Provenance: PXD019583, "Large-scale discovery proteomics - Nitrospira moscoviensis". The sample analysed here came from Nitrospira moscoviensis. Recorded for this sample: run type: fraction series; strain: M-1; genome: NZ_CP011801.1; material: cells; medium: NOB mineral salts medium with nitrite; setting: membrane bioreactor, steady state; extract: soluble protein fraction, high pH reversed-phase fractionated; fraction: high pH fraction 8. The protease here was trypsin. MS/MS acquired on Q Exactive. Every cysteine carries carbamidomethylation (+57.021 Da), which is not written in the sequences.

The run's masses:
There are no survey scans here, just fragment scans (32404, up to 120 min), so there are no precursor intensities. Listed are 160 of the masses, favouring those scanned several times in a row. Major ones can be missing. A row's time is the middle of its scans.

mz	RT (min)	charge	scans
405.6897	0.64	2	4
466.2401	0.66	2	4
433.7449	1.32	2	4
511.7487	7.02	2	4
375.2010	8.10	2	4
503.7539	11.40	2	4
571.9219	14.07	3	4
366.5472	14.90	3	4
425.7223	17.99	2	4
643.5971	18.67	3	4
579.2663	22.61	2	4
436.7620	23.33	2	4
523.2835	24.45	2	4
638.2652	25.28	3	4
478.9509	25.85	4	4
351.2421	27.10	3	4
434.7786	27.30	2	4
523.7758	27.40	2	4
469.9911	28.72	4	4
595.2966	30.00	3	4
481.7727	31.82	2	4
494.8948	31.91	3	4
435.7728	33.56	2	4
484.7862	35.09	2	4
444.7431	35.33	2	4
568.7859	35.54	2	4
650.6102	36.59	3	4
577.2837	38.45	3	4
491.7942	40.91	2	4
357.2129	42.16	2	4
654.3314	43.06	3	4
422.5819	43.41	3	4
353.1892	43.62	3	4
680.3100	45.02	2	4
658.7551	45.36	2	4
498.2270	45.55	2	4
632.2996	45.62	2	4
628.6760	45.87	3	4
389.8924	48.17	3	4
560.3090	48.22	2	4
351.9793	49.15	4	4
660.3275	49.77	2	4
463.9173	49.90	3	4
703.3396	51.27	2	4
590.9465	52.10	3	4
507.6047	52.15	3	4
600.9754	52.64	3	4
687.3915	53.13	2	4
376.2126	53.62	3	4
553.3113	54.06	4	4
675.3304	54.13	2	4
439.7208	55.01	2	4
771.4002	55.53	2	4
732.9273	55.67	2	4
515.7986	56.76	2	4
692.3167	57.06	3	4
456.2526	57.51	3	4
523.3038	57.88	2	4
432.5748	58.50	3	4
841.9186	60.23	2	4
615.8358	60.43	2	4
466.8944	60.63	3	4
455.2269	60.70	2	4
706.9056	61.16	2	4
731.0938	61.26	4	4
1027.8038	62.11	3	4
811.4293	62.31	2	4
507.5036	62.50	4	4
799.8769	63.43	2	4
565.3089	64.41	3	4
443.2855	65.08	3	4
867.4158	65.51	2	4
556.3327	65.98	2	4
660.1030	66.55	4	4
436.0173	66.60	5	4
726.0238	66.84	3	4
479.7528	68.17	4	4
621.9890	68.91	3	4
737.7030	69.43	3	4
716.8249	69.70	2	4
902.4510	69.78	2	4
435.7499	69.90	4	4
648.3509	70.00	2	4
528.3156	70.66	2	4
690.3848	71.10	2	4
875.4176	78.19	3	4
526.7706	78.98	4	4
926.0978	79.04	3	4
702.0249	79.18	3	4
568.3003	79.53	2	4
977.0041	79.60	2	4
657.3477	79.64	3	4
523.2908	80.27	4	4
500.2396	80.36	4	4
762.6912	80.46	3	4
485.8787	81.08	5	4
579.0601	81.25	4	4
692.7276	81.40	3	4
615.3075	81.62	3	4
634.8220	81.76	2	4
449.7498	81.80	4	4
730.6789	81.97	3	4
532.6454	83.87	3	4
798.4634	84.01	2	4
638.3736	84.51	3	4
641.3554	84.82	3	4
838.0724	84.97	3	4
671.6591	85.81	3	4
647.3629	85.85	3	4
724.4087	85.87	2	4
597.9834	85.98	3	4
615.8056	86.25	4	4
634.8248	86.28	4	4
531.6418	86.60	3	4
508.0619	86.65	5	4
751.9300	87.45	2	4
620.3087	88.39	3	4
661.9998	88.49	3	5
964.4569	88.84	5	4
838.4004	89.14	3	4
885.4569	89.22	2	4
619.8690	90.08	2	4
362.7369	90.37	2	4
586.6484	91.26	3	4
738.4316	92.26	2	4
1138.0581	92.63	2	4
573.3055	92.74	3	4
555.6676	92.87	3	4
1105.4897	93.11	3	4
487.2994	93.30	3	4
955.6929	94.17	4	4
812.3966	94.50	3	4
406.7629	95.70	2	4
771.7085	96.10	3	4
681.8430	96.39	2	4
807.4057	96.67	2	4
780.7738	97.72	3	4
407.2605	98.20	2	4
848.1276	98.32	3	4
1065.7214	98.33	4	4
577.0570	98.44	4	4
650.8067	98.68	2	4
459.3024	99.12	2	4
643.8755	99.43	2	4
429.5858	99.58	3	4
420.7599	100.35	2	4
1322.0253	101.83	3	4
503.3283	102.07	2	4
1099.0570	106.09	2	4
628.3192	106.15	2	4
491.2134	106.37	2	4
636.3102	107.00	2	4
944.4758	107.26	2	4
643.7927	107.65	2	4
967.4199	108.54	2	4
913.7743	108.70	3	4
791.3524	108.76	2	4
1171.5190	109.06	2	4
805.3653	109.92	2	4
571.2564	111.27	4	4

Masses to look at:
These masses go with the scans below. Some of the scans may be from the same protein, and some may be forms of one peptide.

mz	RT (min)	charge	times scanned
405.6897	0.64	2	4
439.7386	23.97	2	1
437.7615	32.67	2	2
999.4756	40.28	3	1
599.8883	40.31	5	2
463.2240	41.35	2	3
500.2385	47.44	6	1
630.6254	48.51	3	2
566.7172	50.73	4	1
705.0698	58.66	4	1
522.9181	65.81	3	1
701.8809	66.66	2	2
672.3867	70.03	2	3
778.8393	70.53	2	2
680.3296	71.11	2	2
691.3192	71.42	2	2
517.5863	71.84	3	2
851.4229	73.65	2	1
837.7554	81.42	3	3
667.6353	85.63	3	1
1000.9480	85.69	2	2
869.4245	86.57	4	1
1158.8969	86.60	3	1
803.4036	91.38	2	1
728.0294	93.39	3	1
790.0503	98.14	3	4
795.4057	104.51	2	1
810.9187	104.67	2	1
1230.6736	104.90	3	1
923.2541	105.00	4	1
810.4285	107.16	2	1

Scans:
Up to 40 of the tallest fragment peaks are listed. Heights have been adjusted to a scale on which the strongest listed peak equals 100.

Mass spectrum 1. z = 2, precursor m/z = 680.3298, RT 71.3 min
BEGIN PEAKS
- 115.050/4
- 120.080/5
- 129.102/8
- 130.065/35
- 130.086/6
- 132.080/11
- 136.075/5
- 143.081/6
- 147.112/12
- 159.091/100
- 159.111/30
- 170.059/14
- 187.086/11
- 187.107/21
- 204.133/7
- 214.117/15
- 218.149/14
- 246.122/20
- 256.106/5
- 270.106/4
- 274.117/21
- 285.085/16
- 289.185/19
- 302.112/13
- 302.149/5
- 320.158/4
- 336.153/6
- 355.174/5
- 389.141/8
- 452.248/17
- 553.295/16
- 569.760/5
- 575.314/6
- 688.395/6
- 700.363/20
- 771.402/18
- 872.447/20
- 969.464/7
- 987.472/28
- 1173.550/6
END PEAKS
Ranked matches:
1. VSWDTAFTYAAK (prob. 0.99)
Protein: Putative Nitrite oxidoreductase, alpha subunit (NITMOv2_4538, A0A0K2GJY5)
Interpreted peaks: [(159.091, "Imm-W"), (159.111, "a2"), (987.472, "y9"), (187.107, "b2"), (274.117, "int SW"), (872.447, "y8"), (700.363, "y6"), (246.122, "int SW-CO"), (289.185, "y3"), (771.402, "y7"), (452.248, "y4"), (553.295, "y5"), (218.149, "y2"), (302.112, "int WD"), (147.112, "y1"), (129.102, "y1-H2O"), (389.141, "int SWD"), (969.464, "y9-H2O"), (143.081, "int AA"), (130.086, "y1-NH3"), (336.153, "int TYA"), (1173.550, "y10"), (302.149, "int TAF-H2O"), (256.106, "int SW-H2O"), (120.080, "Imm-F"), (136.075, "Imm-Y"), (355.174, "b3-H2O"), (320.158, "int TAF")]

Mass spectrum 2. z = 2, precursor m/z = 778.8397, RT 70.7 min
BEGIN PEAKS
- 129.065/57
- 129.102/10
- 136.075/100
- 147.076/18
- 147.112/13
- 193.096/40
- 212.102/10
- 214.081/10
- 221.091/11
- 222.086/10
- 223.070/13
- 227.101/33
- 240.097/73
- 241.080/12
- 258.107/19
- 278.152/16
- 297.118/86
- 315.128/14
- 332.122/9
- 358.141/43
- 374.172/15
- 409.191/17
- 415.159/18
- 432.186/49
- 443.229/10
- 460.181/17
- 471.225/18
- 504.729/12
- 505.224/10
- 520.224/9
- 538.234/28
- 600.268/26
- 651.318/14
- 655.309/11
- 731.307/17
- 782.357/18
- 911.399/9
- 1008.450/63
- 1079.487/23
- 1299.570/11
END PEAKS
Ranked matches:
1. EQGYAPEMIEMMK (prob. 0.99)
Protein: Putative Nitrite oxidoreductase, alpha subunit (NITMOv2_4538, A0A0K2GJY5)
Interpreted peaks: [(136.075, "Imm-Y"), (297.118, "b3-H2O"), (240.097, "b2-H2O"), (1008.450, "y8"), (358.141, "int PEM"), (193.096, "int GY-CO"), (227.101, "int PE"), (538.234, "y4"), (600.268, "int PEMIE"), (1079.487, "y9"), (258.107, "b2"), (471.225, "int PEMI"), (782.357, "y6"), (731.307, "int PEMIEM"), (409.191, "y3"), (460.181, "b4-H2O"), (278.152, "y2"), (374.172, "int EMI"), (315.128, "b3"), (651.318, "y5"), (147.112, "y1"), (241.080, "b2-NH3"), (504.729, "y8(2+)"), (1299.570, "y11"), (221.091, "int GY"), (129.102, "y1-H2O"), (520.224, "y4-H2O"), (911.399, "y7")]

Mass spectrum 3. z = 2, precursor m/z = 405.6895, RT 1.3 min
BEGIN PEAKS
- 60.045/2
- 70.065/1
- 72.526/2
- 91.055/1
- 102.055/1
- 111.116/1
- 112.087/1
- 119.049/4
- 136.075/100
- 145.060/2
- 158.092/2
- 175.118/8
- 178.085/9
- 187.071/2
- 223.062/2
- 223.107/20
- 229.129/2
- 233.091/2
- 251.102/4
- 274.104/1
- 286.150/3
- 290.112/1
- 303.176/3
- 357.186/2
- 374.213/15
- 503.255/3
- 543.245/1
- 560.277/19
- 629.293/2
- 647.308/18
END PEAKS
Ranked matches:
1. YSGEAGAR (prob. 0.99)
Protein: Putative Nitrite oxidoreductase, alpha subunit (NITMOv2_4538, A0A0K2GJY5)
Interpreted peaks: [(136.075, "Imm-Y"), (223.107, "a2"), (560.277, "y6"), (647.308, "y7"), (374.213, "y4"), (175.118, "y1"), (251.102, "b2"), (303.176, "y3"), (286.150, "y3-NH3"), (503.255, "y5"), (357.186, "y4-NH3"), (629.293, "y7-H2O"), (158.092, "y1-NH3"), (187.071, "int GE"), (60.045, "Imm-S"), (229.129, "y2-NH3"), (233.091, "b2-H2O"), (145.060, "int SG"), (102.055, "Imm-E"), (290.112, "b3-H2O"), (543.245, "y6-NH3"), (112.087, "Imm-R-NH3"), (274.104, "int SGE")]

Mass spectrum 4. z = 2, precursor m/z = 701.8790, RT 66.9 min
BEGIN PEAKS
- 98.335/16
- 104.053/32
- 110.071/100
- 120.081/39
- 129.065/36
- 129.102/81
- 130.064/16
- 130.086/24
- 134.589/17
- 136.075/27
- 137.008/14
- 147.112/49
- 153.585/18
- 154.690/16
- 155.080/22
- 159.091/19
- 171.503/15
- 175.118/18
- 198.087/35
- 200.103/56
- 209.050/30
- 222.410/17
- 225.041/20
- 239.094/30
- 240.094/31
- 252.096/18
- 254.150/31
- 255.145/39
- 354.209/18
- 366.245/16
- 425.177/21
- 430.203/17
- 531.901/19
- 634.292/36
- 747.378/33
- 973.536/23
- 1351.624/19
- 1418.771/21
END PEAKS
Ranked matches:
1. GAAMVLIICGNVGK (prob. 0.90)
Protein: a variant or close relative of Putative Nitrite oxidoreductase, alpha subunit (NITMOv2_4538, A0A0K2GJY5)
Interpreted peaks: [(129.102, "y1-H2O"), (200.103, "b3"), (147.112, "y1"), (634.292, "y6"), (129.065, "b2"), (747.378, "y7"), (104.053, "Imm-M"), (130.086, "y1-NH3"), (973.536, "y9"), (430.203, "b5")]

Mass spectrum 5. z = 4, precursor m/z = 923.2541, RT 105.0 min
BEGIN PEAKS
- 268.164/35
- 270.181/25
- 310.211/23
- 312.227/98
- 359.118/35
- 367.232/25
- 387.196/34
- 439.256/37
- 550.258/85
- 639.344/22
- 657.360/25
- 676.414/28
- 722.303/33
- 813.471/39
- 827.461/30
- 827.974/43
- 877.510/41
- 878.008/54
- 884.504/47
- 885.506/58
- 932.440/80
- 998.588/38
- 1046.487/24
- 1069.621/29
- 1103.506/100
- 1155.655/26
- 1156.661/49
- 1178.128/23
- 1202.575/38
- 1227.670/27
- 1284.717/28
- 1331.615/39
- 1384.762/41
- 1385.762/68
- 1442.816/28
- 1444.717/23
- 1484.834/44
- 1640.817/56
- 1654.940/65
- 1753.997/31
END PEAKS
Ranked matches:
1. VSAGTVAAVAVADKVLALTALQPVIEVGNPLGDYPDR (prob. 0.90)
Protein: Putative Nitrite oxidoreductase, alpha subunit (NITMOv2_4538, A0A0K2GJY5)
Interpreted peaks: [(1103.506, "y10"), (550.258, "y4"), (932.440, "y8"), (1640.817, "y15"), (1484.834, "b31(2+)"), (1331.615, "y12"), (1202.575, "y11"), (439.256, "int PVIE"), (268.164, "int PLG"), (387.196, "y3"), (722.303, "y6"), (827.461, "b10"), (270.181, "int VAV"), (657.360, "b8"), (1046.487, "y9"), (310.211, "int PVI"), (1444.717, "y13"), (639.344, "b8-H2O")]

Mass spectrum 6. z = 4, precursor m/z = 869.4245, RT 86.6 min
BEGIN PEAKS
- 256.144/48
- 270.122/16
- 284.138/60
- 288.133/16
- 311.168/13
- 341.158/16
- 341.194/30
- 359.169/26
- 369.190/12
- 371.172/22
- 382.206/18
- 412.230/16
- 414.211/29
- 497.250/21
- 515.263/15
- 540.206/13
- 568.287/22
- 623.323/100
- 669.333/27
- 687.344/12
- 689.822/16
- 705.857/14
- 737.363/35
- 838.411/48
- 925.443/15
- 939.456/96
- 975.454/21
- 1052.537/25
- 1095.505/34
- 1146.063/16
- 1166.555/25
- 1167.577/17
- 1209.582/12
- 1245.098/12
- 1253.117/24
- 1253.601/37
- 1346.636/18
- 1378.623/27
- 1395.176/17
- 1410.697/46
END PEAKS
Ranked matches:
1. AGVWTATPWSGAGLAVHTGEDPFNITTNPNAHGK (prob. 0.90)
Protein: a variant or close relative of Putative Nitrite oxidoreductase, alpha subunit (NITMOv2_4538, A0A0K2GJY5)
Interpreted peaks: [(623.323, "y6"), (939.456, "y9"), (284.138, "int PW"), (256.144, "int PW-CO"), (838.411, "y8"), (1410.697, "y13"), (737.363, "y7"), (341.194, "y3"), (414.211, "b4"), (669.333, "b7-H2O"), (359.169, "int WTA"), (1052.537, "y10"), (1253.117, "y25(2+)"), (568.287, "b6-H2O"), (371.172, "int PWS"), (975.454, "y18(2+)"), (497.250, "b5-H2O"), (1167.577, "b12-H2O"), (1146.063, "b23-H2O(2+)"), (288.133, "int WT"), (270.122, "int WT-H2O"), (412.230, "y4"), (341.158, "int WTA-H2O"), (515.263, "b5"), (705.857, "y13(2+)"), (687.344, "b7"), (1209.582, "y24(2+)"), (369.190, "y7(2+)")]

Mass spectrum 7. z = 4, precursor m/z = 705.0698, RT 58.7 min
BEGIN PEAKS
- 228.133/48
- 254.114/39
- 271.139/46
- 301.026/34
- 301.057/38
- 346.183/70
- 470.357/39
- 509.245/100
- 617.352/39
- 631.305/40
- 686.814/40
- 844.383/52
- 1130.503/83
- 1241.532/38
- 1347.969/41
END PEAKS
Ranked matches:
1. NGVVM[+15.9949]RVEQNYDHQTYEDLYGNR picked at isotope +1 (prob. 0.50)
2. NGVVM[+15.9949]RVEQN[+0.9840]YDHQTYEDLYGNR (prob. 0.05)
Protein: Putative Nitrite oxidoreductase, alpha subunit (NITMOv2_4538, A0A0K2GJY5), if the peptide is right
Interpreted peaks, assuming the first: [(509.245, "y4"), (1130.503, "y9"), (346.183, "y3"), (271.139, "b3"), (254.114, "b3-NH3"), (1241.532, "y10-NH3")]

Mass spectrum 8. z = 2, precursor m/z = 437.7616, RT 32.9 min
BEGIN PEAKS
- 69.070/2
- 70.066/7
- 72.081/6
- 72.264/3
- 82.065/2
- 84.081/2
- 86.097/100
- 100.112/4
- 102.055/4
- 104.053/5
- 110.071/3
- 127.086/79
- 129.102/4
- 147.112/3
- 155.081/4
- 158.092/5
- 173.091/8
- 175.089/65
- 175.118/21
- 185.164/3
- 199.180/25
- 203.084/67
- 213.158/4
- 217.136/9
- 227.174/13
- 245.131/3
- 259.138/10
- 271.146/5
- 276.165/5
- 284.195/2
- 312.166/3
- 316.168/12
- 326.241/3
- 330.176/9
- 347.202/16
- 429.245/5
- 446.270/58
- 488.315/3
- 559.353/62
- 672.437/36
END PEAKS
Ranked matches:
1. AMIIVATR (prob. 0.99)
Protein: a variant or close relative of Putative Nitrite oxidoreductase, alpha subunit (NITMOv2_4538, A0A0K2GJY5)
Interpreted peaks: [(86.097, "Imm-L/I"), (203.084, "b2"), (175.089, "a2"), (559.353, "y5"), (446.270, "y4"), (672.437, "y6"), (199.180, "int II-CO"), (175.118, "y1"), (347.202, "y3"), (227.174, "int II"), (316.168, "b3"), (259.138, "y2-NH3"), (330.176, "y3-NH3"), (217.136, "int MI-CO"), (173.091, "int AT"), (72.081, "Imm-V"), (158.092, "y1-NH3"), (104.053, "Imm-M"), (276.165, "y2"), (155.081, "int AT-H2O"), (213.158, "int IV"), (185.164, "int IV-CO"), (245.131, "int MI"), (326.241, "int IIV"), (284.195, "int IVA")]

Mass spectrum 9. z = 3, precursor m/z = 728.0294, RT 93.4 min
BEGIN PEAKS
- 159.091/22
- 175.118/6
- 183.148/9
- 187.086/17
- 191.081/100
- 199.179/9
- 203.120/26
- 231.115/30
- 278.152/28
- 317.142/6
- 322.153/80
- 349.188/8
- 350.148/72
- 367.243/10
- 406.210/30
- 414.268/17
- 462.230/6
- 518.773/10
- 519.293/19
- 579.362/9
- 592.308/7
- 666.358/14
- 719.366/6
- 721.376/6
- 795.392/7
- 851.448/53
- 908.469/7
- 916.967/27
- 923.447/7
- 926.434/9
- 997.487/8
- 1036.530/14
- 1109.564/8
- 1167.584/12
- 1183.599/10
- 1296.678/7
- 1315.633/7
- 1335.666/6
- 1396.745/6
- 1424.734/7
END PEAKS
Ranked matches:
1. YWMPLRPESDGALFLGAMK (prob. 0.99)
Protein: Putative Nitrite oxidoreductase, alpha subunit (NITMOv2_4538, A0A0K2GJY5)
Interpreted peaks: [(322.153, "a2"), (350.148, "b2"), (851.448, "y16(2+)"), (406.210, "y4"), (278.152, "y2"), (916.967, "y17(2+)"), (159.091, "Imm-W"), (519.293, "y5"), (666.358, "y6"), (367.243, "int PLR"), (349.188, "y3"), (1109.564, "y11"), (1335.666, "y13")]

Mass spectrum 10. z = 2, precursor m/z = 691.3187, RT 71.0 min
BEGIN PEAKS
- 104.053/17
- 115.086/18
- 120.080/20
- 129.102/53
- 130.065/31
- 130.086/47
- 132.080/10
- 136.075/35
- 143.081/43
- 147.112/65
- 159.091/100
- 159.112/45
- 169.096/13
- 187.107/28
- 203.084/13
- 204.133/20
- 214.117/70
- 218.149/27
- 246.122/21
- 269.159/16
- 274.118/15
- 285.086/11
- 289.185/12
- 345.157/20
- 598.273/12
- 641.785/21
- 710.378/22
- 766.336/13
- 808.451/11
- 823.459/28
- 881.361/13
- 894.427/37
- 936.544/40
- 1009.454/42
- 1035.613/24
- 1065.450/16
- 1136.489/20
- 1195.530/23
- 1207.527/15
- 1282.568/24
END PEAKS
Compared with scan 1, this peptide measures about 21.98 Da heavier. Recurring here: scan 1's b2, y1, y2 and y3. Shifted by that mass: scan 1's y9 to 1009.454, y10 to 1195.530.
Ranked matches:
1. VSWDTAFTYAAK with a sodium ion in place of a proton (+21.982 Da) (unlocalised) (prob. 0.90)
Protein: Putative Nitrite oxidoreductase, alpha subunit (NITMOv2_4538, A0A0K2GJY5)
Interpreted peaks: [(159.091, "Imm-W"), (147.112, "y1"), (129.102, "y1-H2O"), (130.086, "y1-NH3"), (159.112, "a2"), (143.081, "int AA"), (1009.454, "y9"), (136.075, "Imm-Y"), (187.107, "b2"), (218.149, "y2"), (1282.568, "y11"), (1195.530, "y10"), (246.122, "int SW-CO"), (641.785, "y11(2+)"), (120.080, "Imm-F"), (115.086, "int AA-CO"), (274.118, "int SW"), (169.096, "b2-H2O"), (598.273, "y10(2+)"), (289.185, "y3")]

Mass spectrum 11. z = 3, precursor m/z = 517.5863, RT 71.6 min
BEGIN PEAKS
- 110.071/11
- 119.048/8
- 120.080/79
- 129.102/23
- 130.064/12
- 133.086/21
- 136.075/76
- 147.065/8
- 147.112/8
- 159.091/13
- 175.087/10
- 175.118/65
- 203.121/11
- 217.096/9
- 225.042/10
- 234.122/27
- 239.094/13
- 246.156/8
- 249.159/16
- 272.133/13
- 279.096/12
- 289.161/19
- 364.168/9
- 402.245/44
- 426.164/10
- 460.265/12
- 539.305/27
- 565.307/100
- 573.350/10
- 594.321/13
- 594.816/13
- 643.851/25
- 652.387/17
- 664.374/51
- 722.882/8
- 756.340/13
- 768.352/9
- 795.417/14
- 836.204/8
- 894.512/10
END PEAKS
Ranked matches:
1. MKDYFAMVYLNR (prob. 0.99)
Protein: a variant or close relative of Putative Nitrite oxidoreductase, alpha subunit (NITMOv2_4538, A0A0K2GJY5)
Interpreted peaks: [(565.307, "y4"), (120.080, "Imm-F"), (136.075, "Imm-Y"), (175.118, "y1"), (664.374, "y5"), (402.245, "y3"), (289.161, "y2"), (795.417, "y6"), (272.133, "y2-NH3"), (756.340, "b6"), (279.096, "int DY"), (426.164, "int DYF")]

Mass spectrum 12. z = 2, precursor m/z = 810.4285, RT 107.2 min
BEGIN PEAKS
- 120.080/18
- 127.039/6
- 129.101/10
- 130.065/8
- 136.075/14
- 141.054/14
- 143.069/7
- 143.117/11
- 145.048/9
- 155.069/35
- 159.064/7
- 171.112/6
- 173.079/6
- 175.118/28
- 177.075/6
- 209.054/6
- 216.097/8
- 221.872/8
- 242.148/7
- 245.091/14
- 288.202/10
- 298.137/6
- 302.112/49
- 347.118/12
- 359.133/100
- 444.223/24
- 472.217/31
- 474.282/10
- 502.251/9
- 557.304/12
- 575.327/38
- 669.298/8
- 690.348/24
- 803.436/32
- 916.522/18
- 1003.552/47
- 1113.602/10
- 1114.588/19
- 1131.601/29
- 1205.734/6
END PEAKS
Ranked matches:
1. FNGGIQSLLDTWIR (prob. 0.99)
Protein: a variant or close relative of Putative Nitrite oxidoreductase, alpha subunit (NITMOv2_4538, A0A0K2GJY5)
Interpreted peaks: [(359.133, "b4-NH3"), (302.112, "b3-NH3"), (1003.552, "y8"), (575.327, "y4"), (803.436, "y6"), (472.217, "b5-NH3"), (1131.601, "y9"), (175.118, "y1"), (690.348, "y5"), (1114.588, "y9-NH3"), (916.522, "y7"), (120.080, "Imm-F"), (245.091, "b2-NH3"), (557.304, "y9-H2O(2+)"), (143.117, "int GI-CO"), (1113.602, "y9-H2O"), (288.202, "y2"), (474.282, "y3"), (216.097, "int QS"), (242.148, "int IQ"), (171.112, "int GI")]

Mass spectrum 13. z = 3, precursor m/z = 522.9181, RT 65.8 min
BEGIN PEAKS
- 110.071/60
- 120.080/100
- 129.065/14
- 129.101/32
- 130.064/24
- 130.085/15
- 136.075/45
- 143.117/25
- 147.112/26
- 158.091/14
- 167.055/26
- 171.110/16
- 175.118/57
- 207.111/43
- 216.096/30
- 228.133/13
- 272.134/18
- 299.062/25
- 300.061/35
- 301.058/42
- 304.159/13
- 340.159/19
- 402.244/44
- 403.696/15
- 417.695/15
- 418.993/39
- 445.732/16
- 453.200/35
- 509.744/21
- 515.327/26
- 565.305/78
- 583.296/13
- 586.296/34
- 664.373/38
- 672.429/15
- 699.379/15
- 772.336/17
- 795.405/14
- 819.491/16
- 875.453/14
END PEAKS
Against scan 11, the neutral mass is about 16.00 Da heavier. Shared peaks include scan 11's y1, y3, y4, y5 and y6. Shifted by that mass: scan 11's b6 to 772.336.
Ranked matches:
1. M[+15.9949]KDYFAMVYLNR (prob. 0.85)
2. MKDYFAM[+15.9949]VYLNR (prob. 0.05)
Protein: a variant or close relative of Putative Nitrite oxidoreductase, alpha subunit (NITMOv2_4538, A0A0K2GJY5)
Interpreted peaks, assuming the first: [(120.080, "Imm-F"), (565.305, "y4"), (175.118, "y1"), (136.075, "Imm-Y"), (402.244, "y3"), (664.373, "y5"), (272.134, "y2-NH3"), (772.336, "b6"), (158.091, "y1-NH3"), (795.405, "y6")]

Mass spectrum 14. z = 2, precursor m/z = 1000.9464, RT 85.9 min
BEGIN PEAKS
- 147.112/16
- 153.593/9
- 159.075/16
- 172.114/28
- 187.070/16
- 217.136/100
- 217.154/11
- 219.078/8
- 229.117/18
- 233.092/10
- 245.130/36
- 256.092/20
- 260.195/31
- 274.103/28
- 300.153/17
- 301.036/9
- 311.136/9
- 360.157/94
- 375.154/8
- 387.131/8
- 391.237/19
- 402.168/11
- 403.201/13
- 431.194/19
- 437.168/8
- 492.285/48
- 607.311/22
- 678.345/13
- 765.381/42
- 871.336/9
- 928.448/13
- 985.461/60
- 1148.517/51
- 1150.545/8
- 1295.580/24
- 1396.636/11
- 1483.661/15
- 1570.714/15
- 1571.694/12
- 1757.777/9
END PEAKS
Ranked matches:
1. MLDASSTFYGYSADTMLK (prob. 0.99)
Protein: a variant or close relative of Putative Nitrite oxidoreductase, alpha subunit (NITMOv2_4538, A0A0K2GJY5)
Interpreted peaks: [(217.136, "a2"), (360.157, "b3"), (985.461, "y9"), (1148.517, "y10"), (492.285, "y4"), (765.381, "y7"), (245.130, "b2"), (260.195, "y2"), (274.103, "int DAS"), (1295.580, "y11"), (607.311, "y5"), (256.092, "int DAS-H2O"), (431.194, "b4"), (391.237, "y3"), (229.117, "int LD"), (300.153, "int LDA"), (147.112, "y1"), (187.070, "int DA"), (159.075, "int AS"), (1483.661, "y13"), (1570.714, "y14"), (678.345, "y6"), (403.201, "a4"), (928.448, "y8"), (1396.636, "y12"), (233.092, "int TM"), (311.136, "int FY")]

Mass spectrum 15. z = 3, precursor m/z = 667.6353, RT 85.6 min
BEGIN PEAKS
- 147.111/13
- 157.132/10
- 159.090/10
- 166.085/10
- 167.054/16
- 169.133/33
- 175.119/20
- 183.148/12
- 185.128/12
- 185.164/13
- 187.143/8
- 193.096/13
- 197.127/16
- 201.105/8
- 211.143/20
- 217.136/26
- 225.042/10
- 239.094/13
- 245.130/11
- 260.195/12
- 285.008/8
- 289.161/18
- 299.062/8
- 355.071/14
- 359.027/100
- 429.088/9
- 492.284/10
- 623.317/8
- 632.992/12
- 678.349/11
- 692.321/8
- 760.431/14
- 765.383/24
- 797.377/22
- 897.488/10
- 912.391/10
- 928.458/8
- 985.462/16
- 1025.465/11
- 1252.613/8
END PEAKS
Same neutral mass as scan 14, in a different charge state and at about the same time. Shared peaks include scan 14's b2, y1, y2, y4, y6, y7, y8 and y9.
Ranked matches:
1. MLDASSTFYGYSADTMLK (prob. 0.90)
Protein: a variant or close relative of Putative Nitrite oxidoreductase, alpha subunit (NITMOv2_4538, A0A0K2GJY5)
Interpreted peaks: [(217.136, "a2"), (765.383, "y7"), (985.462, "y9"), (147.111, "y1"), (260.195, "y2"), (678.349, "y6"), (245.130, "b2"), (492.284, "y4"), (928.458, "y8")]

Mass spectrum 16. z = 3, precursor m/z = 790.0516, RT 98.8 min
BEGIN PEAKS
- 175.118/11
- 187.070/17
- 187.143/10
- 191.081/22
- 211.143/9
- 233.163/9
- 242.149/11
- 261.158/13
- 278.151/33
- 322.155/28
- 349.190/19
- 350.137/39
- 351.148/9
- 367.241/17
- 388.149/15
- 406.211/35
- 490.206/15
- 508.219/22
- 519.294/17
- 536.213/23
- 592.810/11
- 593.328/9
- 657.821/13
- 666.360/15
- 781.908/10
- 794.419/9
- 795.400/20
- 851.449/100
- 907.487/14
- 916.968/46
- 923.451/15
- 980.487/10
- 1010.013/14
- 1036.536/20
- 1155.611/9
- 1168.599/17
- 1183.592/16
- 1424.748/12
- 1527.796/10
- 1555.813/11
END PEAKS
Compared with scan 9, this peptide measures about 186.07 Da heavier. Shared peaks include scan 9's y2, y3, y4, y5, y6, y16(2+) and y17(2+). Shifted by that mass: that scan's b2 to 536.213 (b4 here).
Ranked matches:
1. ADYWMPLRPESDGALFLGAMK (prob. 0.90)
Protein: Putative Nitrite oxidoreductase, alpha subunit (NITMOv2_4538, A0A0K2GJY5)
Interpreted peaks: [(851.449, "y16(2+)"), (916.968, "y17(2+)"), (350.137, "b3"), (406.211, "y4"), (278.151, "y2"), (536.213, "b4"), (508.219, "a4"), (349.190, "y3"), (519.294, "y5"), (367.241, "int PLR"), (187.070, "b2"), (666.360, "y6"), (1010.013, "y18(2+)"), (261.158, "int LF"), (242.149, "int GAL"), (794.419, "y15-NH3(2+)"), (233.163, "int LF-CO"), (211.143, "int PL")]

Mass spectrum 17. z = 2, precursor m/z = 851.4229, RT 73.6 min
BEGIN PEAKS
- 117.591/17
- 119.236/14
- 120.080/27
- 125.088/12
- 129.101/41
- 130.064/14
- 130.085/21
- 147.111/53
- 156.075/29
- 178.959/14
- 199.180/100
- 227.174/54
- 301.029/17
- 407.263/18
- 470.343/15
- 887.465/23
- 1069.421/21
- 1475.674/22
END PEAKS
Ranked matches:
1. IIVDENMHDIDFLK (prob. 0.90)
Protein: a variant or close relative of Putative Nitrite oxidoreductase, alpha subunit (NITMOv2_4538, A0A0K2GJY5)
Interpreted peaks: [(199.180, "a2"), (227.174, "b2"), (147.111, "y1"), (129.101, "y1-H2O"), (120.080, "Imm-F"), (887.465, "y7"), (1475.674, "y12"), (130.085, "y1-NH3"), (407.263, "y3")]

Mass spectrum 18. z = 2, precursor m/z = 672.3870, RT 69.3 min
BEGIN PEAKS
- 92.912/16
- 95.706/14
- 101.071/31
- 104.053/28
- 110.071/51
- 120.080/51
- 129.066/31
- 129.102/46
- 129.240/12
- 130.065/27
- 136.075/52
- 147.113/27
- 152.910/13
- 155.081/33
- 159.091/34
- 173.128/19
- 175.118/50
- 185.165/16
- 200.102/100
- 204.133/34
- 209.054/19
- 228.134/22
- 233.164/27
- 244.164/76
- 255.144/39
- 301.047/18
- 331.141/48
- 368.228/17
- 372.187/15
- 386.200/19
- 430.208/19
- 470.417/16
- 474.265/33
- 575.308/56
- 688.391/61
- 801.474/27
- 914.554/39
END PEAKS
Ranked matches:
1. GAAMVLIITGNVGK (prob. 0.99)
Protein: a variant or close relative of Putative Nitrite oxidoreductase, alpha subunit (NITMOv2_4538, A0A0K2GJY5)
Interpreted peaks: [(200.102, "b3"), (688.391, "y7"), (575.308, "y6"), (331.141, "b4"), (129.102, "y1-H2O"), (914.554, "y9"), (204.133, "y2"), (474.265, "y5"), (101.071, "a2"), (129.066, "b2"), (104.053, "Imm-M"), (801.474, "y8"), (147.113, "y1"), (386.200, "int ITGN"), (430.208, "b5"), (372.187, "int TGNV")]

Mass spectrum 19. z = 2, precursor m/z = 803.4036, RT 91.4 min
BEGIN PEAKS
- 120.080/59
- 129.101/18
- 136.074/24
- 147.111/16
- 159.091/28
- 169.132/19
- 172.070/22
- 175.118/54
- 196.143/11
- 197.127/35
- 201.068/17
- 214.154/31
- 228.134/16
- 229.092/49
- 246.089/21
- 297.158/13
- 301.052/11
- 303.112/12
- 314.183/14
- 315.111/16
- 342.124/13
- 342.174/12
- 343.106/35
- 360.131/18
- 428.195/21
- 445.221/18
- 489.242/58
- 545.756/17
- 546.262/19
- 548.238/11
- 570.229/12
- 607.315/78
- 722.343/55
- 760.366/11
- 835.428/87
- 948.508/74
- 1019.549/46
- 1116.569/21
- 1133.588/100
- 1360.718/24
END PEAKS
Ranked matches:
1. MNGGINALLDTW[+31.9898]IR (prob. 0.85)
Protein: Putative Nitrite oxidoreductase, alpha subunit (NITMOv2_4538, A0A0K2GJY5)
Interpreted peaks: [(1133.588, "y9"), (835.428, "y6"), (607.315, "y4"), (948.508, "y7"), (489.242, "y3-NH3"), (722.343, "y5"), (175.118, "y1"), (229.092, "int NGG"), (1019.549, "y8"), (343.106, "b4-NH3"), (159.091, "Imm-W"), (1360.718, "y12"), (172.070, "int NG"), (1116.569, "y9-NH3"), (246.089, "b2"), (360.131, "b4"), (228.134, "int IN"), (342.124, "b4-H2O"), (570.229, "b6-NH3"), (342.174, "int NGGI"), (303.112, "b3")]

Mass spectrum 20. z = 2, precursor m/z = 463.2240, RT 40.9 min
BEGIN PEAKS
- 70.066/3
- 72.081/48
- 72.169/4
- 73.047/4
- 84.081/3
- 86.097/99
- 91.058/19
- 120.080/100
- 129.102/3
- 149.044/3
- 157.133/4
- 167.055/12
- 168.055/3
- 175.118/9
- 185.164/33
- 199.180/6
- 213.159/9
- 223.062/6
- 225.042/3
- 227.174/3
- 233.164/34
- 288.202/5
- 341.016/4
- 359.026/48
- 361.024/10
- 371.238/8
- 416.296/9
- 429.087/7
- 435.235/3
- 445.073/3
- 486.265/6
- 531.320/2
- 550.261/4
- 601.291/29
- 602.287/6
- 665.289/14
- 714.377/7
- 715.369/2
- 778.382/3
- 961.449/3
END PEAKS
Ranked matches:
1. FLDDM[+15.9949]LR (prob. 0.99)
Protein: Putative Nitrite oxidoreductase, alpha subunit (NITMOv2_4538, A0A0K2GJY5)
Interpreted peaks: [(120.080, "Imm-F"), (86.097, "Imm-L/I"), (233.164, "a2"), (601.291, "y5-CH4SO"), (665.289, "y5"), (175.118, "y1"), (371.238, "y3-CH4SO"), (714.377, "y6-CH4SO"), (486.265, "y4-CH4SO"), (288.202, "y2"), (550.261, "y4"), (435.235, "y3")]

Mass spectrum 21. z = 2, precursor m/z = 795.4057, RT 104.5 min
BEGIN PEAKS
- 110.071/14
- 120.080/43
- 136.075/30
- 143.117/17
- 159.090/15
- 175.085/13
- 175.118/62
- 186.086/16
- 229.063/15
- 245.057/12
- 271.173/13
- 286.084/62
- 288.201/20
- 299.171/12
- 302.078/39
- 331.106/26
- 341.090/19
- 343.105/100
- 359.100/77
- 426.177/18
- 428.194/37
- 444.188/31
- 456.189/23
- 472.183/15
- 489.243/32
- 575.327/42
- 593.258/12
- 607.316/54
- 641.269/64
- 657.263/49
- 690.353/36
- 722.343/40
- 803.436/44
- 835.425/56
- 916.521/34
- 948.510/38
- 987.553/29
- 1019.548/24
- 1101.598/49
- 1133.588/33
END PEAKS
Ranked matches:
1. M[+15.9949]NGGINALLDTWIR (prob. 0.98)
Protein: Putative Nitrite oxidoreductase, alpha subunit (NITMOv2_4538, A0A0K2GJY5)
Interpreted peaks: [(359.100, "b4-NH3"), (175.118, "y1"), (657.263, "b7-NH3"), (1101.598, "y9"), (803.436, "y6"), (575.327, "y4"), (302.078, "b3-NH3"), (690.353, "y5"), (916.521, "y7"), (987.553, "y8"), (288.201, "y2"), (159.090, "Imm-W"), (472.183, "b5-NH3"), (271.173, "y2-NH3"), (245.057, "b2-NH3"), (299.171, "int INA")]

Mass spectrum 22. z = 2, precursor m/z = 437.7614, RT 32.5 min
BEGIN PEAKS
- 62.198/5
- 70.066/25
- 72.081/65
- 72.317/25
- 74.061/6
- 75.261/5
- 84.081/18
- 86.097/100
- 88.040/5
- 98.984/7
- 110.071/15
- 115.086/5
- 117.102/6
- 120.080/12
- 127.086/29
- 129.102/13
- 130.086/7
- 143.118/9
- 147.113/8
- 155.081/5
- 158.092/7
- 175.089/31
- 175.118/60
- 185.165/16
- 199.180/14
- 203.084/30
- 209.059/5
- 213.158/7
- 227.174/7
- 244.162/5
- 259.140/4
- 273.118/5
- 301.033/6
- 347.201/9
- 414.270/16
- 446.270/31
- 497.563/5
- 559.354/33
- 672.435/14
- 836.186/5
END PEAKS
The same precursor as scan 8 and at about the same time. The peaks in common include scan 8's b2, y1, y3, y4, y5 and y6.
Ranked matches:
1. AMIIVATR (prob. 0.99)
Protein: a variant or close relative of Putative Nitrite oxidoreductase, alpha subunit (NITMOv2_4538, A0A0K2GJY5)
Interpreted peaks: [(86.097, "Imm-L/I"), (72.081, "Imm-V"), (175.118, "y1"), (559.354, "y5"), (175.089, "a2"), (446.270, "y4"), (203.084, "b2"), (185.165, "int IV-CO"), (672.435, "y6"), (199.180, "int II-CO"), (347.201, "y3"), (158.092, "y1-NH3"), (213.158, "int IV"), (227.174, "int II"), (74.061, "Imm-T"), (259.140, "y2-NH3")]

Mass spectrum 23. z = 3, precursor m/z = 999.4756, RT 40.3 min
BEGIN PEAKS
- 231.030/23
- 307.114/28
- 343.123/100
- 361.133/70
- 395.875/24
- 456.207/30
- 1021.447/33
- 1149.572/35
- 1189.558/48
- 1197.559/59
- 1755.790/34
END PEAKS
Ranked matches:
1. DSGTIKPAAIHNGEGTCHYFHQTINAR picked at isotope +1 (prob. 0.60)
Protein: a variant or close relative of Putative Nitrite oxidoreductase, alpha subunit (NITMOv2_4538, A0A0K2GJY5), if the peptide is right
Interpreted peaks: [(343.123, "b4-H2O"), (361.133, "b4"), (1197.559, "y21(2+)"), (1149.572, "y9"), (1021.447, "y17(2+)"), (456.207, "b5-H2O")]

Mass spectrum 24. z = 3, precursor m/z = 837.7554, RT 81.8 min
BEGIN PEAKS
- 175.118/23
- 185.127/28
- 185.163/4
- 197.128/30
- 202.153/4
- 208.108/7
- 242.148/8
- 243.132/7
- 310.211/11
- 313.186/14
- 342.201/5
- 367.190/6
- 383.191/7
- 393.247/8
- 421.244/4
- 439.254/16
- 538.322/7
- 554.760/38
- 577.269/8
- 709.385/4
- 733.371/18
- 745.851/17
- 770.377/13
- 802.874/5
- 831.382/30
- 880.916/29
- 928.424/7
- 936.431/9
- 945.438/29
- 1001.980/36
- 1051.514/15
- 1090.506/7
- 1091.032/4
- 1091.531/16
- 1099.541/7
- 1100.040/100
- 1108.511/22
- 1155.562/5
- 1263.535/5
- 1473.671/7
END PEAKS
Ranked matches:
1. ALQPVIEVGNPLGDYPDRSWER (prob. 0.99)
Protein: Putative Nitrite oxidoreductase, alpha subunit (NITMOv2_4538, A0A0K2GJY5)
Interpreted peaks: [(1100.040, "y19(2+)"), (554.760, "y8(2+)"), (1001.980, "y17(2+)"), (197.128, "int PV"), (831.382, "y14(2+)"), (880.916, "y15(2+)"), (185.127, "b2"), (175.118, "y1"), (1108.511, "y8"), (733.371, "y5"), (745.851, "y12(2+)"), (1091.531, "y19-NH3(2+)"), (439.254, "int PVIE"), (1051.514, "y18(2+)"), (313.186, "b3"), (310.211, "int PVI"), (936.431, "y16-H2O(2+)"), (577.269, "y4"), (242.148, "int LQ"), (1090.506, "y8-H2O"), (1473.671, "y12-NH3"), (243.132, "int IE"), (383.191, "int PLGD"), (928.424, "y7-NH3"), (538.322, "int PVIEV"), (367.190, "y5(2+)"), (1263.535, "y10-NH3"), (802.874, "y13(2+)"), (1155.562, "y20-NH3(2+)"), (342.201, "int VIE"), (1091.032, "y19-H2O(2+)")]

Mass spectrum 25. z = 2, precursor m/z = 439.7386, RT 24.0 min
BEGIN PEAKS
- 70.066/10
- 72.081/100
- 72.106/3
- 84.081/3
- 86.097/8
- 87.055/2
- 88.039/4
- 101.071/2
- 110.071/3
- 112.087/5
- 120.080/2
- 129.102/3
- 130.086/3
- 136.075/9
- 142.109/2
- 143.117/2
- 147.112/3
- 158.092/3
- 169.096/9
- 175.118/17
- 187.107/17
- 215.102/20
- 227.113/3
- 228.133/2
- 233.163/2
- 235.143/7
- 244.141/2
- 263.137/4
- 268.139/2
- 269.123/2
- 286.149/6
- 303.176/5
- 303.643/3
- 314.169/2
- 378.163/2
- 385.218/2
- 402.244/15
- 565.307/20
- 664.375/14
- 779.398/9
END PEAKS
Ranked matches:
1. VDVYVQR (prob. 0.99)
Protein: a variant or close relative of Putative Nitrite oxidoreductase, alpha subunit (NITMOv2_4538, A0A0K2GJY5)
Interpreted peaks: [(72.081, "Imm-V"), (565.307, "y4"), (215.102, "b2"), (187.107, "a2"), (175.118, "y1"), (402.244, "y3"), (664.375, "y5"), (136.075, "Imm-Y"), (779.398, "y6"), (235.143, "int VY-CO"), (286.149, "y2-NH3"), (112.087, "Imm-R-NH3"), (303.176, "y2"), (263.137, "int VY"), (88.039, "Imm-D"), (158.092, "y1-NH3"), (314.169, "b3"), (228.133, "int VQ"), (385.218, "y3-NH3"), (378.163, "int DVY"), (101.071, "Imm-Q")]

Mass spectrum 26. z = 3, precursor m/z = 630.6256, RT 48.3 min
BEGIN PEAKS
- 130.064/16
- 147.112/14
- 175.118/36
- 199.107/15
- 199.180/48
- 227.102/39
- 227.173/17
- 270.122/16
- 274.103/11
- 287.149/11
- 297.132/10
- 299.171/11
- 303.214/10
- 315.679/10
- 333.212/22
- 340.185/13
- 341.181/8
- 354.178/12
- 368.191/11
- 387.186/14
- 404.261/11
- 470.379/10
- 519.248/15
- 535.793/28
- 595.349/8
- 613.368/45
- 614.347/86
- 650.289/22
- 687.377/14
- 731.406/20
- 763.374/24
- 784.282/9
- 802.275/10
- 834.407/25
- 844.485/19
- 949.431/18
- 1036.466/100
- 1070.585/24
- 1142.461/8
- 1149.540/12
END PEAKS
Ranked matches:
1. QWMDDGSPELTPETKR (prob. 0.90)
Protein: Putative Nitrite oxidoreductase, alpha subunit (NITMOv2_4538, A0A0K2GJY5)
Interpreted peaks: [(175.118, "y1"), (535.793, "y9(2+)"), (1070.585, "y9"), (731.406, "y6"), (844.485, "y7"), (340.185, "int PEL"), (287.149, "a2"), (404.261, "y3"), (315.679, "y5(2+)"), (303.214, "y2"), (802.275, "b7-H2O"), (297.132, "b2-H2O")]

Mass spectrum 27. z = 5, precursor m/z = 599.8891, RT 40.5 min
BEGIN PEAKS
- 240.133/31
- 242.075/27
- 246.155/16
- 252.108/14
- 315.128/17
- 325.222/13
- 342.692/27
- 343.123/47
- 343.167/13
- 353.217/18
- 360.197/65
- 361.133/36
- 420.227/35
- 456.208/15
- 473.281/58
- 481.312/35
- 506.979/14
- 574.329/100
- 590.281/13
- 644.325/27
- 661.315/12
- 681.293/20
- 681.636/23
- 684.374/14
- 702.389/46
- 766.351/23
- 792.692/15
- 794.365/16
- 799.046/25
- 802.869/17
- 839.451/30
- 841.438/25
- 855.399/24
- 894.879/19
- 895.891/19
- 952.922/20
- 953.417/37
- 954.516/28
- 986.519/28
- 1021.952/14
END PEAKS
Ranked matches:
1. DSGTIKPAAIHNGEGTCHYFHQTINAR (prob. 0.99)
Protein: a variant or close relative of Putative Nitrite oxidoreductase, alpha subunit (NITMOv2_4538, A0A0K2GJY5)
Interpreted peaks: [(574.329, "y5"), (360.197, "y3"), (473.281, "y4"), (343.123, "b4-H2O"), (702.389, "y6"), (953.417, "y16(2+) 13C"), (361.133, "b4"), (420.227, "y7(2+)"), (240.133, "int PAA"), (839.451, "y7"), (954.516, "b10"), (986.519, "y8"), (242.075, "b3-H2O"), (342.692, "y6-H2O(2+)"), (841.438, "b9"), (855.399, "b17(2+)"), (766.351, "y20(3+)"), (681.293, "y17(3+)"), (952.922, "y16(2+)"), (895.891, "y15(2+)"), (353.217, "int PAAI"), (802.869, "y13(2+)"), (246.155, "y2"), (794.365, "y13-NH3(2+)"), (456.208, "b5-H2O"), (684.374, "y6-H2O"), (252.108, "int HN"), (343.167, "y3-NH3")]

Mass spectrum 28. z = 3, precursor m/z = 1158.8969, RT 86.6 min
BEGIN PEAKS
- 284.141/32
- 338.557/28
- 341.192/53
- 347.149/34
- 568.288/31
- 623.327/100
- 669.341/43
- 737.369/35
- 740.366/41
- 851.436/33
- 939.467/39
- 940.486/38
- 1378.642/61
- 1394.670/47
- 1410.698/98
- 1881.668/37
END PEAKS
Same neutral mass as scan 6, in a different charge state and at about the same time. The peaks in common include that scan's y3, y6, y7, y9 and y13.
Ranked matches:
1. AGVWTATPWSGAGLAVHTGEDPFNITTNPNAHGK (prob. 0.60)
Protein: a variant or close relative of Putative Nitrite oxidoreductase, alpha subunit (NITMOv2_4538, A0A0K2GJY5), if the peptide is right
Interpreted peaks: [(623.327, "y6"), (1410.698, "y13"), (341.192, "y3"), (1394.670, "y27(2+)"), (669.341, "b7-H2O"), (939.467, "y9"), (737.369, "y7"), (284.141, "int PW"), (568.288, "b6-H2O")]

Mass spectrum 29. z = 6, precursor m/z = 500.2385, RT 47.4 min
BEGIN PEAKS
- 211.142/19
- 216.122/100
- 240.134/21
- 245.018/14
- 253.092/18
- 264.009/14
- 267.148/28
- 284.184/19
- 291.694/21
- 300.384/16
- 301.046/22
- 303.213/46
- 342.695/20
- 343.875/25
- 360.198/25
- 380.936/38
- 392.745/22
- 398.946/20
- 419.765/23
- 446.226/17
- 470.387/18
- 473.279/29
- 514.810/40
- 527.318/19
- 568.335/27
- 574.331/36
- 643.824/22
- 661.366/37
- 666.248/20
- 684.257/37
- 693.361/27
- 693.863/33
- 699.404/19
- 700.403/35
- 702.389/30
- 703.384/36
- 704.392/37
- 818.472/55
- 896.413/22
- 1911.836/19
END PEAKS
Compared with scan 27, this peptide measures about 0.98 Da heavier. Shared peaks include that scan's y3, y4, y5 and y6.
Ranked matches:
1. DSGTIKPAAIHN[+0.9840]GEGTCHYFHQTINAR (prob. 0.60)
Protein: a variant or close relative of Putative Nitrite oxidoreductase, alpha subunit (NITMOv2_4538, A0A0K2GJY5), if the peptide is right
Interpreted peaks: [(574.331, "y5"), (702.389, "y6"), (473.279, "y4"), (360.198, "y3"), (643.824, "y10(2+)"), (342.695, "y6-H2O(2+)")]

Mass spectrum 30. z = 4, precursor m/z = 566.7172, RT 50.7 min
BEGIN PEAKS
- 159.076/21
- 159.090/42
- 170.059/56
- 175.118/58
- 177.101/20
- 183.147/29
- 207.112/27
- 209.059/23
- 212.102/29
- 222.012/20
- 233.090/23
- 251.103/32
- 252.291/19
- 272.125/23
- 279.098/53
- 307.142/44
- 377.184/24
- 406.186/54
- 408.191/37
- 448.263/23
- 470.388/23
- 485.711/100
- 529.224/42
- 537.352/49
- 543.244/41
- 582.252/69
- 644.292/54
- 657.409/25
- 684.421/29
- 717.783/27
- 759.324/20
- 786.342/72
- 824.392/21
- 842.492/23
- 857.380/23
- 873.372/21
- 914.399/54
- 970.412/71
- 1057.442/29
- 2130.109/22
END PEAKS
Ranked matches:
1. YDSSFTWCCSPNDTHACR (prob. 0.99)
Protein: Putative Nitrite oxidoreductase, alpha subunit (NITMOv2_4538, A0A0K2GJY5)
Interpreted peaks: [(485.711, "y8(2+)"), (970.412, "y8"), (175.118, "y1"), (644.292, "y5"), (406.186, "y3"), (279.098, "b2"), (159.090, "Imm-W"), (529.224, "y9(2+)"), (543.244, "y4"), (251.103, "a2"), (212.102, "int PN"), (1057.442, "y9"), (272.125, "y4(2+)"), (873.372, "y7"), (759.324, "y6")]
Likely interfering peptide: GRPILFTGAGFSSTCK (3+, m/z 566.96): y2 307.142, y3 408.191, b5 537.352, y5 582.252, b6 684.421, y7 786.342, y8 857.380, y9 914.399

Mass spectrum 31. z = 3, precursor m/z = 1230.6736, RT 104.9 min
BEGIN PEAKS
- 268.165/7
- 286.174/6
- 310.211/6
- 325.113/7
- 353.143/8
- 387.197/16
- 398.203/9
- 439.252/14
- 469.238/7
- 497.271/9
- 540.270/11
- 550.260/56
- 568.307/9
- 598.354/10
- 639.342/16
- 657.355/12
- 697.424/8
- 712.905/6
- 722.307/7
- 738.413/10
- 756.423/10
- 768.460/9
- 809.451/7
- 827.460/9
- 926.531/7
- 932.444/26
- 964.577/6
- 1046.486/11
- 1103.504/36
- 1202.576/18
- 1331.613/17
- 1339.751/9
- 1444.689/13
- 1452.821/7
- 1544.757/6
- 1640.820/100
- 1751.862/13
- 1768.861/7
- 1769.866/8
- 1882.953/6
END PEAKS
Same neutral mass as scan 5, at another charge and at about the same time. The peaks in common include that scan's y6, y8, y9, y10, y11, y12, y13 and y15.
Ranked matches:
1. VSAGTVAAVAVADKVLALTALQPVIEVGNPLGDYPDR (prob. 0.90)
Protein: Putative Nitrite oxidoreductase, alpha subunit (NITMOv2_4538, A0A0K2GJY5)
Interpreted peaks: [(1640.820, "y15"), (550.260, "y4"), (1103.504, "y10"), (932.444, "y8"), (1202.576, "y11"), (1331.613, "y12"), (387.197, "y3"), (639.342, "b8-H2O"), (439.252, "int PVIE"), (1444.689, "y13"), (1751.862, "y16-NH3"), (657.355, "b8"), (1046.486, "y9"), (738.413, "b9-H2O"), (756.423, "b9"), (398.203, "b5-H2O"), (827.460, "b10"), (497.271, "b6-H2O"), (1339.751, "b15"), (568.307, "b7-H2O"), (1769.866, "y16 13C"), (353.143, "y6-NH3(2+)"), (722.307, "y6"), (268.165, "int PLG"), (1452.821, "b16"), (809.451, "b10-H2O"), (926.531, "b11"), (1768.861, "y16"), (286.174, "int ALT"), (310.211, "int PVI")]

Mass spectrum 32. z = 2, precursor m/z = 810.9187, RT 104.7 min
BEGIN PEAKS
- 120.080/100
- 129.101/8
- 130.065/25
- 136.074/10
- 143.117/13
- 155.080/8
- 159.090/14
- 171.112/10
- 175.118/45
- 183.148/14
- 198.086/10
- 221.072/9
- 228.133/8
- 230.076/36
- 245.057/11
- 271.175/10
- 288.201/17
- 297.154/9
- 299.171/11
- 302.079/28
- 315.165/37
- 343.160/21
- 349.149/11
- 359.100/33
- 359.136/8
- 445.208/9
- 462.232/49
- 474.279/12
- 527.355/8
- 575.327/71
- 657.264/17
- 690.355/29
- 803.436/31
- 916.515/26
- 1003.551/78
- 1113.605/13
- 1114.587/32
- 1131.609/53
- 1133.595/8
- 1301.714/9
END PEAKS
Compared with scan 12, this peptide measures about 0.98 Da heavier. The peaks in common include that scan's y2, y3, y4, y5, y6, y7, y8 and y9.
Ranked matches:
1. FN[+0.9840]GGIQSLLDTWIR (prob. 0.98)
Protein: a variant or close relative of Putative Nitrite oxidoreductase, alpha subunit (NITMOv2_4538, A0A0K2GJY5)
Interpreted peaks: [(120.080, "Imm-F"), (1003.551, "y8"), (575.327, "y4"), (1131.609, "y9"), (175.118, "y1"), (230.076, "int N[+0.9840]GG"), (1114.587, "y9-NH3"), (803.436, "y6"), (690.355, "y5"), (916.515, "y7"), (343.160, "int N[+0.9840]GGI"), (288.201, "y2"), (159.090, "Imm-W"), (1113.605, "y9-H2O"), (143.117, "int GI-CO"), (474.279, "y3"), (299.171, "int GIQ"), (171.112, "int GI"), (271.175, "y2-NH3"), (1301.714, "y11"), (359.136, "b4-H2O"), (228.133, "int GGI")]

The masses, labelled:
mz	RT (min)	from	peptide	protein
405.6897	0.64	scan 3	YSGEAGAR	Putative Nitrite oxidoreductase, alpha subunit (A0A0K2GJY5)
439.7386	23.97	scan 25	VDVYVQR	a variant or close relative of Putative Nitrite oxidoreductase, alpha subunit (A0A0K2GJY5)
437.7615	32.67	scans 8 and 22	AMIIVATR	a variant or close relative of Putative Nitrite oxidoreductase, alpha subunit (A0A0K2GJY5)
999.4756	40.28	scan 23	DSGTIKPAAIHNGEGTCHYFHQTINAR picked at isotope +1 (uncertain)	a variant or close relative of Putative Nitrite oxidoreductase, alpha subunit (A0A0K2GJY5), if the peptide is right
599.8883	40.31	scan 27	DSGTIKPAAIHNGEGTCHYFHQTINAR	a variant or close relative of Putative Nitrite oxidoreductase, alpha subunit (A0A0K2GJY5)
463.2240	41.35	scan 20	FLDDM[+15.9949]LR	Putative Nitrite oxidoreductase, alpha subunit (A0A0K2GJY5)
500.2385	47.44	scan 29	DSGTIKPAAIHN[+0.9840]GEGTCHYFHQTINAR (uncertain)	a variant or close relative of Putative Nitrite oxidoreductase, alpha subunit (A0A0K2GJY5), if the peptide is right
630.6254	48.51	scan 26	QWMDDGSPELTPETKR	Putative Nitrite oxidoreductase, alpha subunit (A0A0K2GJY5)
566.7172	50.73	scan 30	YDSSFTWCCSPNDTHACR	Putative Nitrite oxidoreductase, alpha subunit (A0A0K2GJY5)
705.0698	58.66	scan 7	NGVVM[+15.9949]RVEQNYDHQTYEDLYGNR picked at isotope +1 (uncertain)	Putative Nitrite oxidoreductase, alpha subunit (A0A0K2GJY5), if the peptide is right
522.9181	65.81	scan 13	M[+15.9949]KDYFAMVYLNR (site uncertain)	a variant or close relative of Putative Nitrite oxidoreductase, alpha subunit (A0A0K2GJY5)
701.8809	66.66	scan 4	GAAMVLIICGNVGK	a variant or close relative of Putative Nitrite oxidoreductase, alpha subunit (A0A0K2GJY5)
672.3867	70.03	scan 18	GAAMVLIITGNVGK	a variant or close relative of Putative Nitrite oxidoreductase, alpha subunit (A0A0K2GJY5)
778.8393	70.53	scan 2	EQGYAPEMIEMMK	Putative Nitrite oxidoreductase, alpha subunit (A0A0K2GJY5)
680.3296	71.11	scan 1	VSWDTAFTYAAK	Putative Nitrite oxidoreductase, alpha subunit (A0A0K2GJY5)
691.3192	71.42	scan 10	VSWDTAFTYAAK plus a sodium ion in place of a proton (+21.982 Da), site not determined	Putative Nitrite oxidoreductase, alpha subunit (A0A0K2GJY5)
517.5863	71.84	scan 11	MKDYFAMVYLNR	a variant or close relative of Putative Nitrite oxidoreductase, alpha subunit (A0A0K2GJY5)
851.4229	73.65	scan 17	IIVDENMHDIDFLK	a variant or close relative of Putative Nitrite oxidoreductase, alpha subunit (A0A0K2GJY5)
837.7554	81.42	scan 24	ALQPVIEVGNPLGDYPDRSWER	Putative Nitrite oxidoreductase, alpha subunit (A0A0K2GJY5)
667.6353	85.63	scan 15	MLDASSTFYGYSADTMLK	a variant or close relative of Putative Nitrite oxidoreductase, alpha subunit (A0A0K2GJY5)
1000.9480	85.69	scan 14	MLDASSTFYGYSADTMLK	a variant or close relative of Putative Nitrite oxidoreductase, alpha subunit (A0A0K2GJY5)
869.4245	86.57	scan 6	AGVWTATPWSGAGLAVHTGEDPFNITTNPNAHGK	a variant or close relative of Putative Nitrite oxidoreductase, alpha subunit (A0A0K2GJY5)
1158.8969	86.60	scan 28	AGVWTATPWSGAGLAVHTGEDPFNITTNPNAHGK (uncertain)	a variant or close relative of Putative Nitrite oxidoreductase, alpha subunit (A0A0K2GJY5), if the peptide is right
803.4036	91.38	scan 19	MNGGINALLDTW[+31.9898]IR	Putative Nitrite oxidoreductase, alpha subunit (A0A0K2GJY5)
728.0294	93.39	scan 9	YWMPLRPESDGALFLGAMK	Putative Nitrite oxidoreductase, alpha subunit (A0A0K2GJY5)
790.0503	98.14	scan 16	ADYWMPLRPESDGALFLGAMK	Putative Nitrite oxidoreductase, alpha subunit (A0A0K2GJY5)
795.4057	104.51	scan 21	M[+15.9949]NGGINALLDTWIR	Putative Nitrite oxidoreductase, alpha subunit (A0A0K2GJY5)
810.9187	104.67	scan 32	FN[+0.9840]GGIQSLLDTWIR	a variant or close relative of Putative Nitrite oxidoreductase, alpha subunit (A0A0K2GJY5)
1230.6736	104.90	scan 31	VSAGTVAAVAVADKVLALTALQPVIEVGNPLGDYPDR	Putative Nitrite oxidoreductase, alpha subunit (A0A0K2GJY5)
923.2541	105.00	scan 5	VSAGTVAAVAVADKVLALTALQPVIEVGNPLGDYPDR	Putative Nitrite oxidoreductase, alpha subunit (A0A0K2GJY5)
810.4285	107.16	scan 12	FNGGIQSLLDTWIR	a variant or close relative of Putative Nitrite oxidoreductase, alpha subunit (A0A0K2GJY5)

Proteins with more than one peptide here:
- Scans 1, 2, 3, 4, 5, 6, 8, 9, 10, 11, 12, 13, 14, 15, 16, 17, 18, 19, 20, 21, 22, 24, 25, 26, 27, 30, 31 and 32: 21 peptides of Putative Nitrite oxidoreductase, alpha subunit (NITMOv2_4538, A0A0K2GJY5) or of its close relatives. Scans 7, 23, 28 and 29 may belong here too.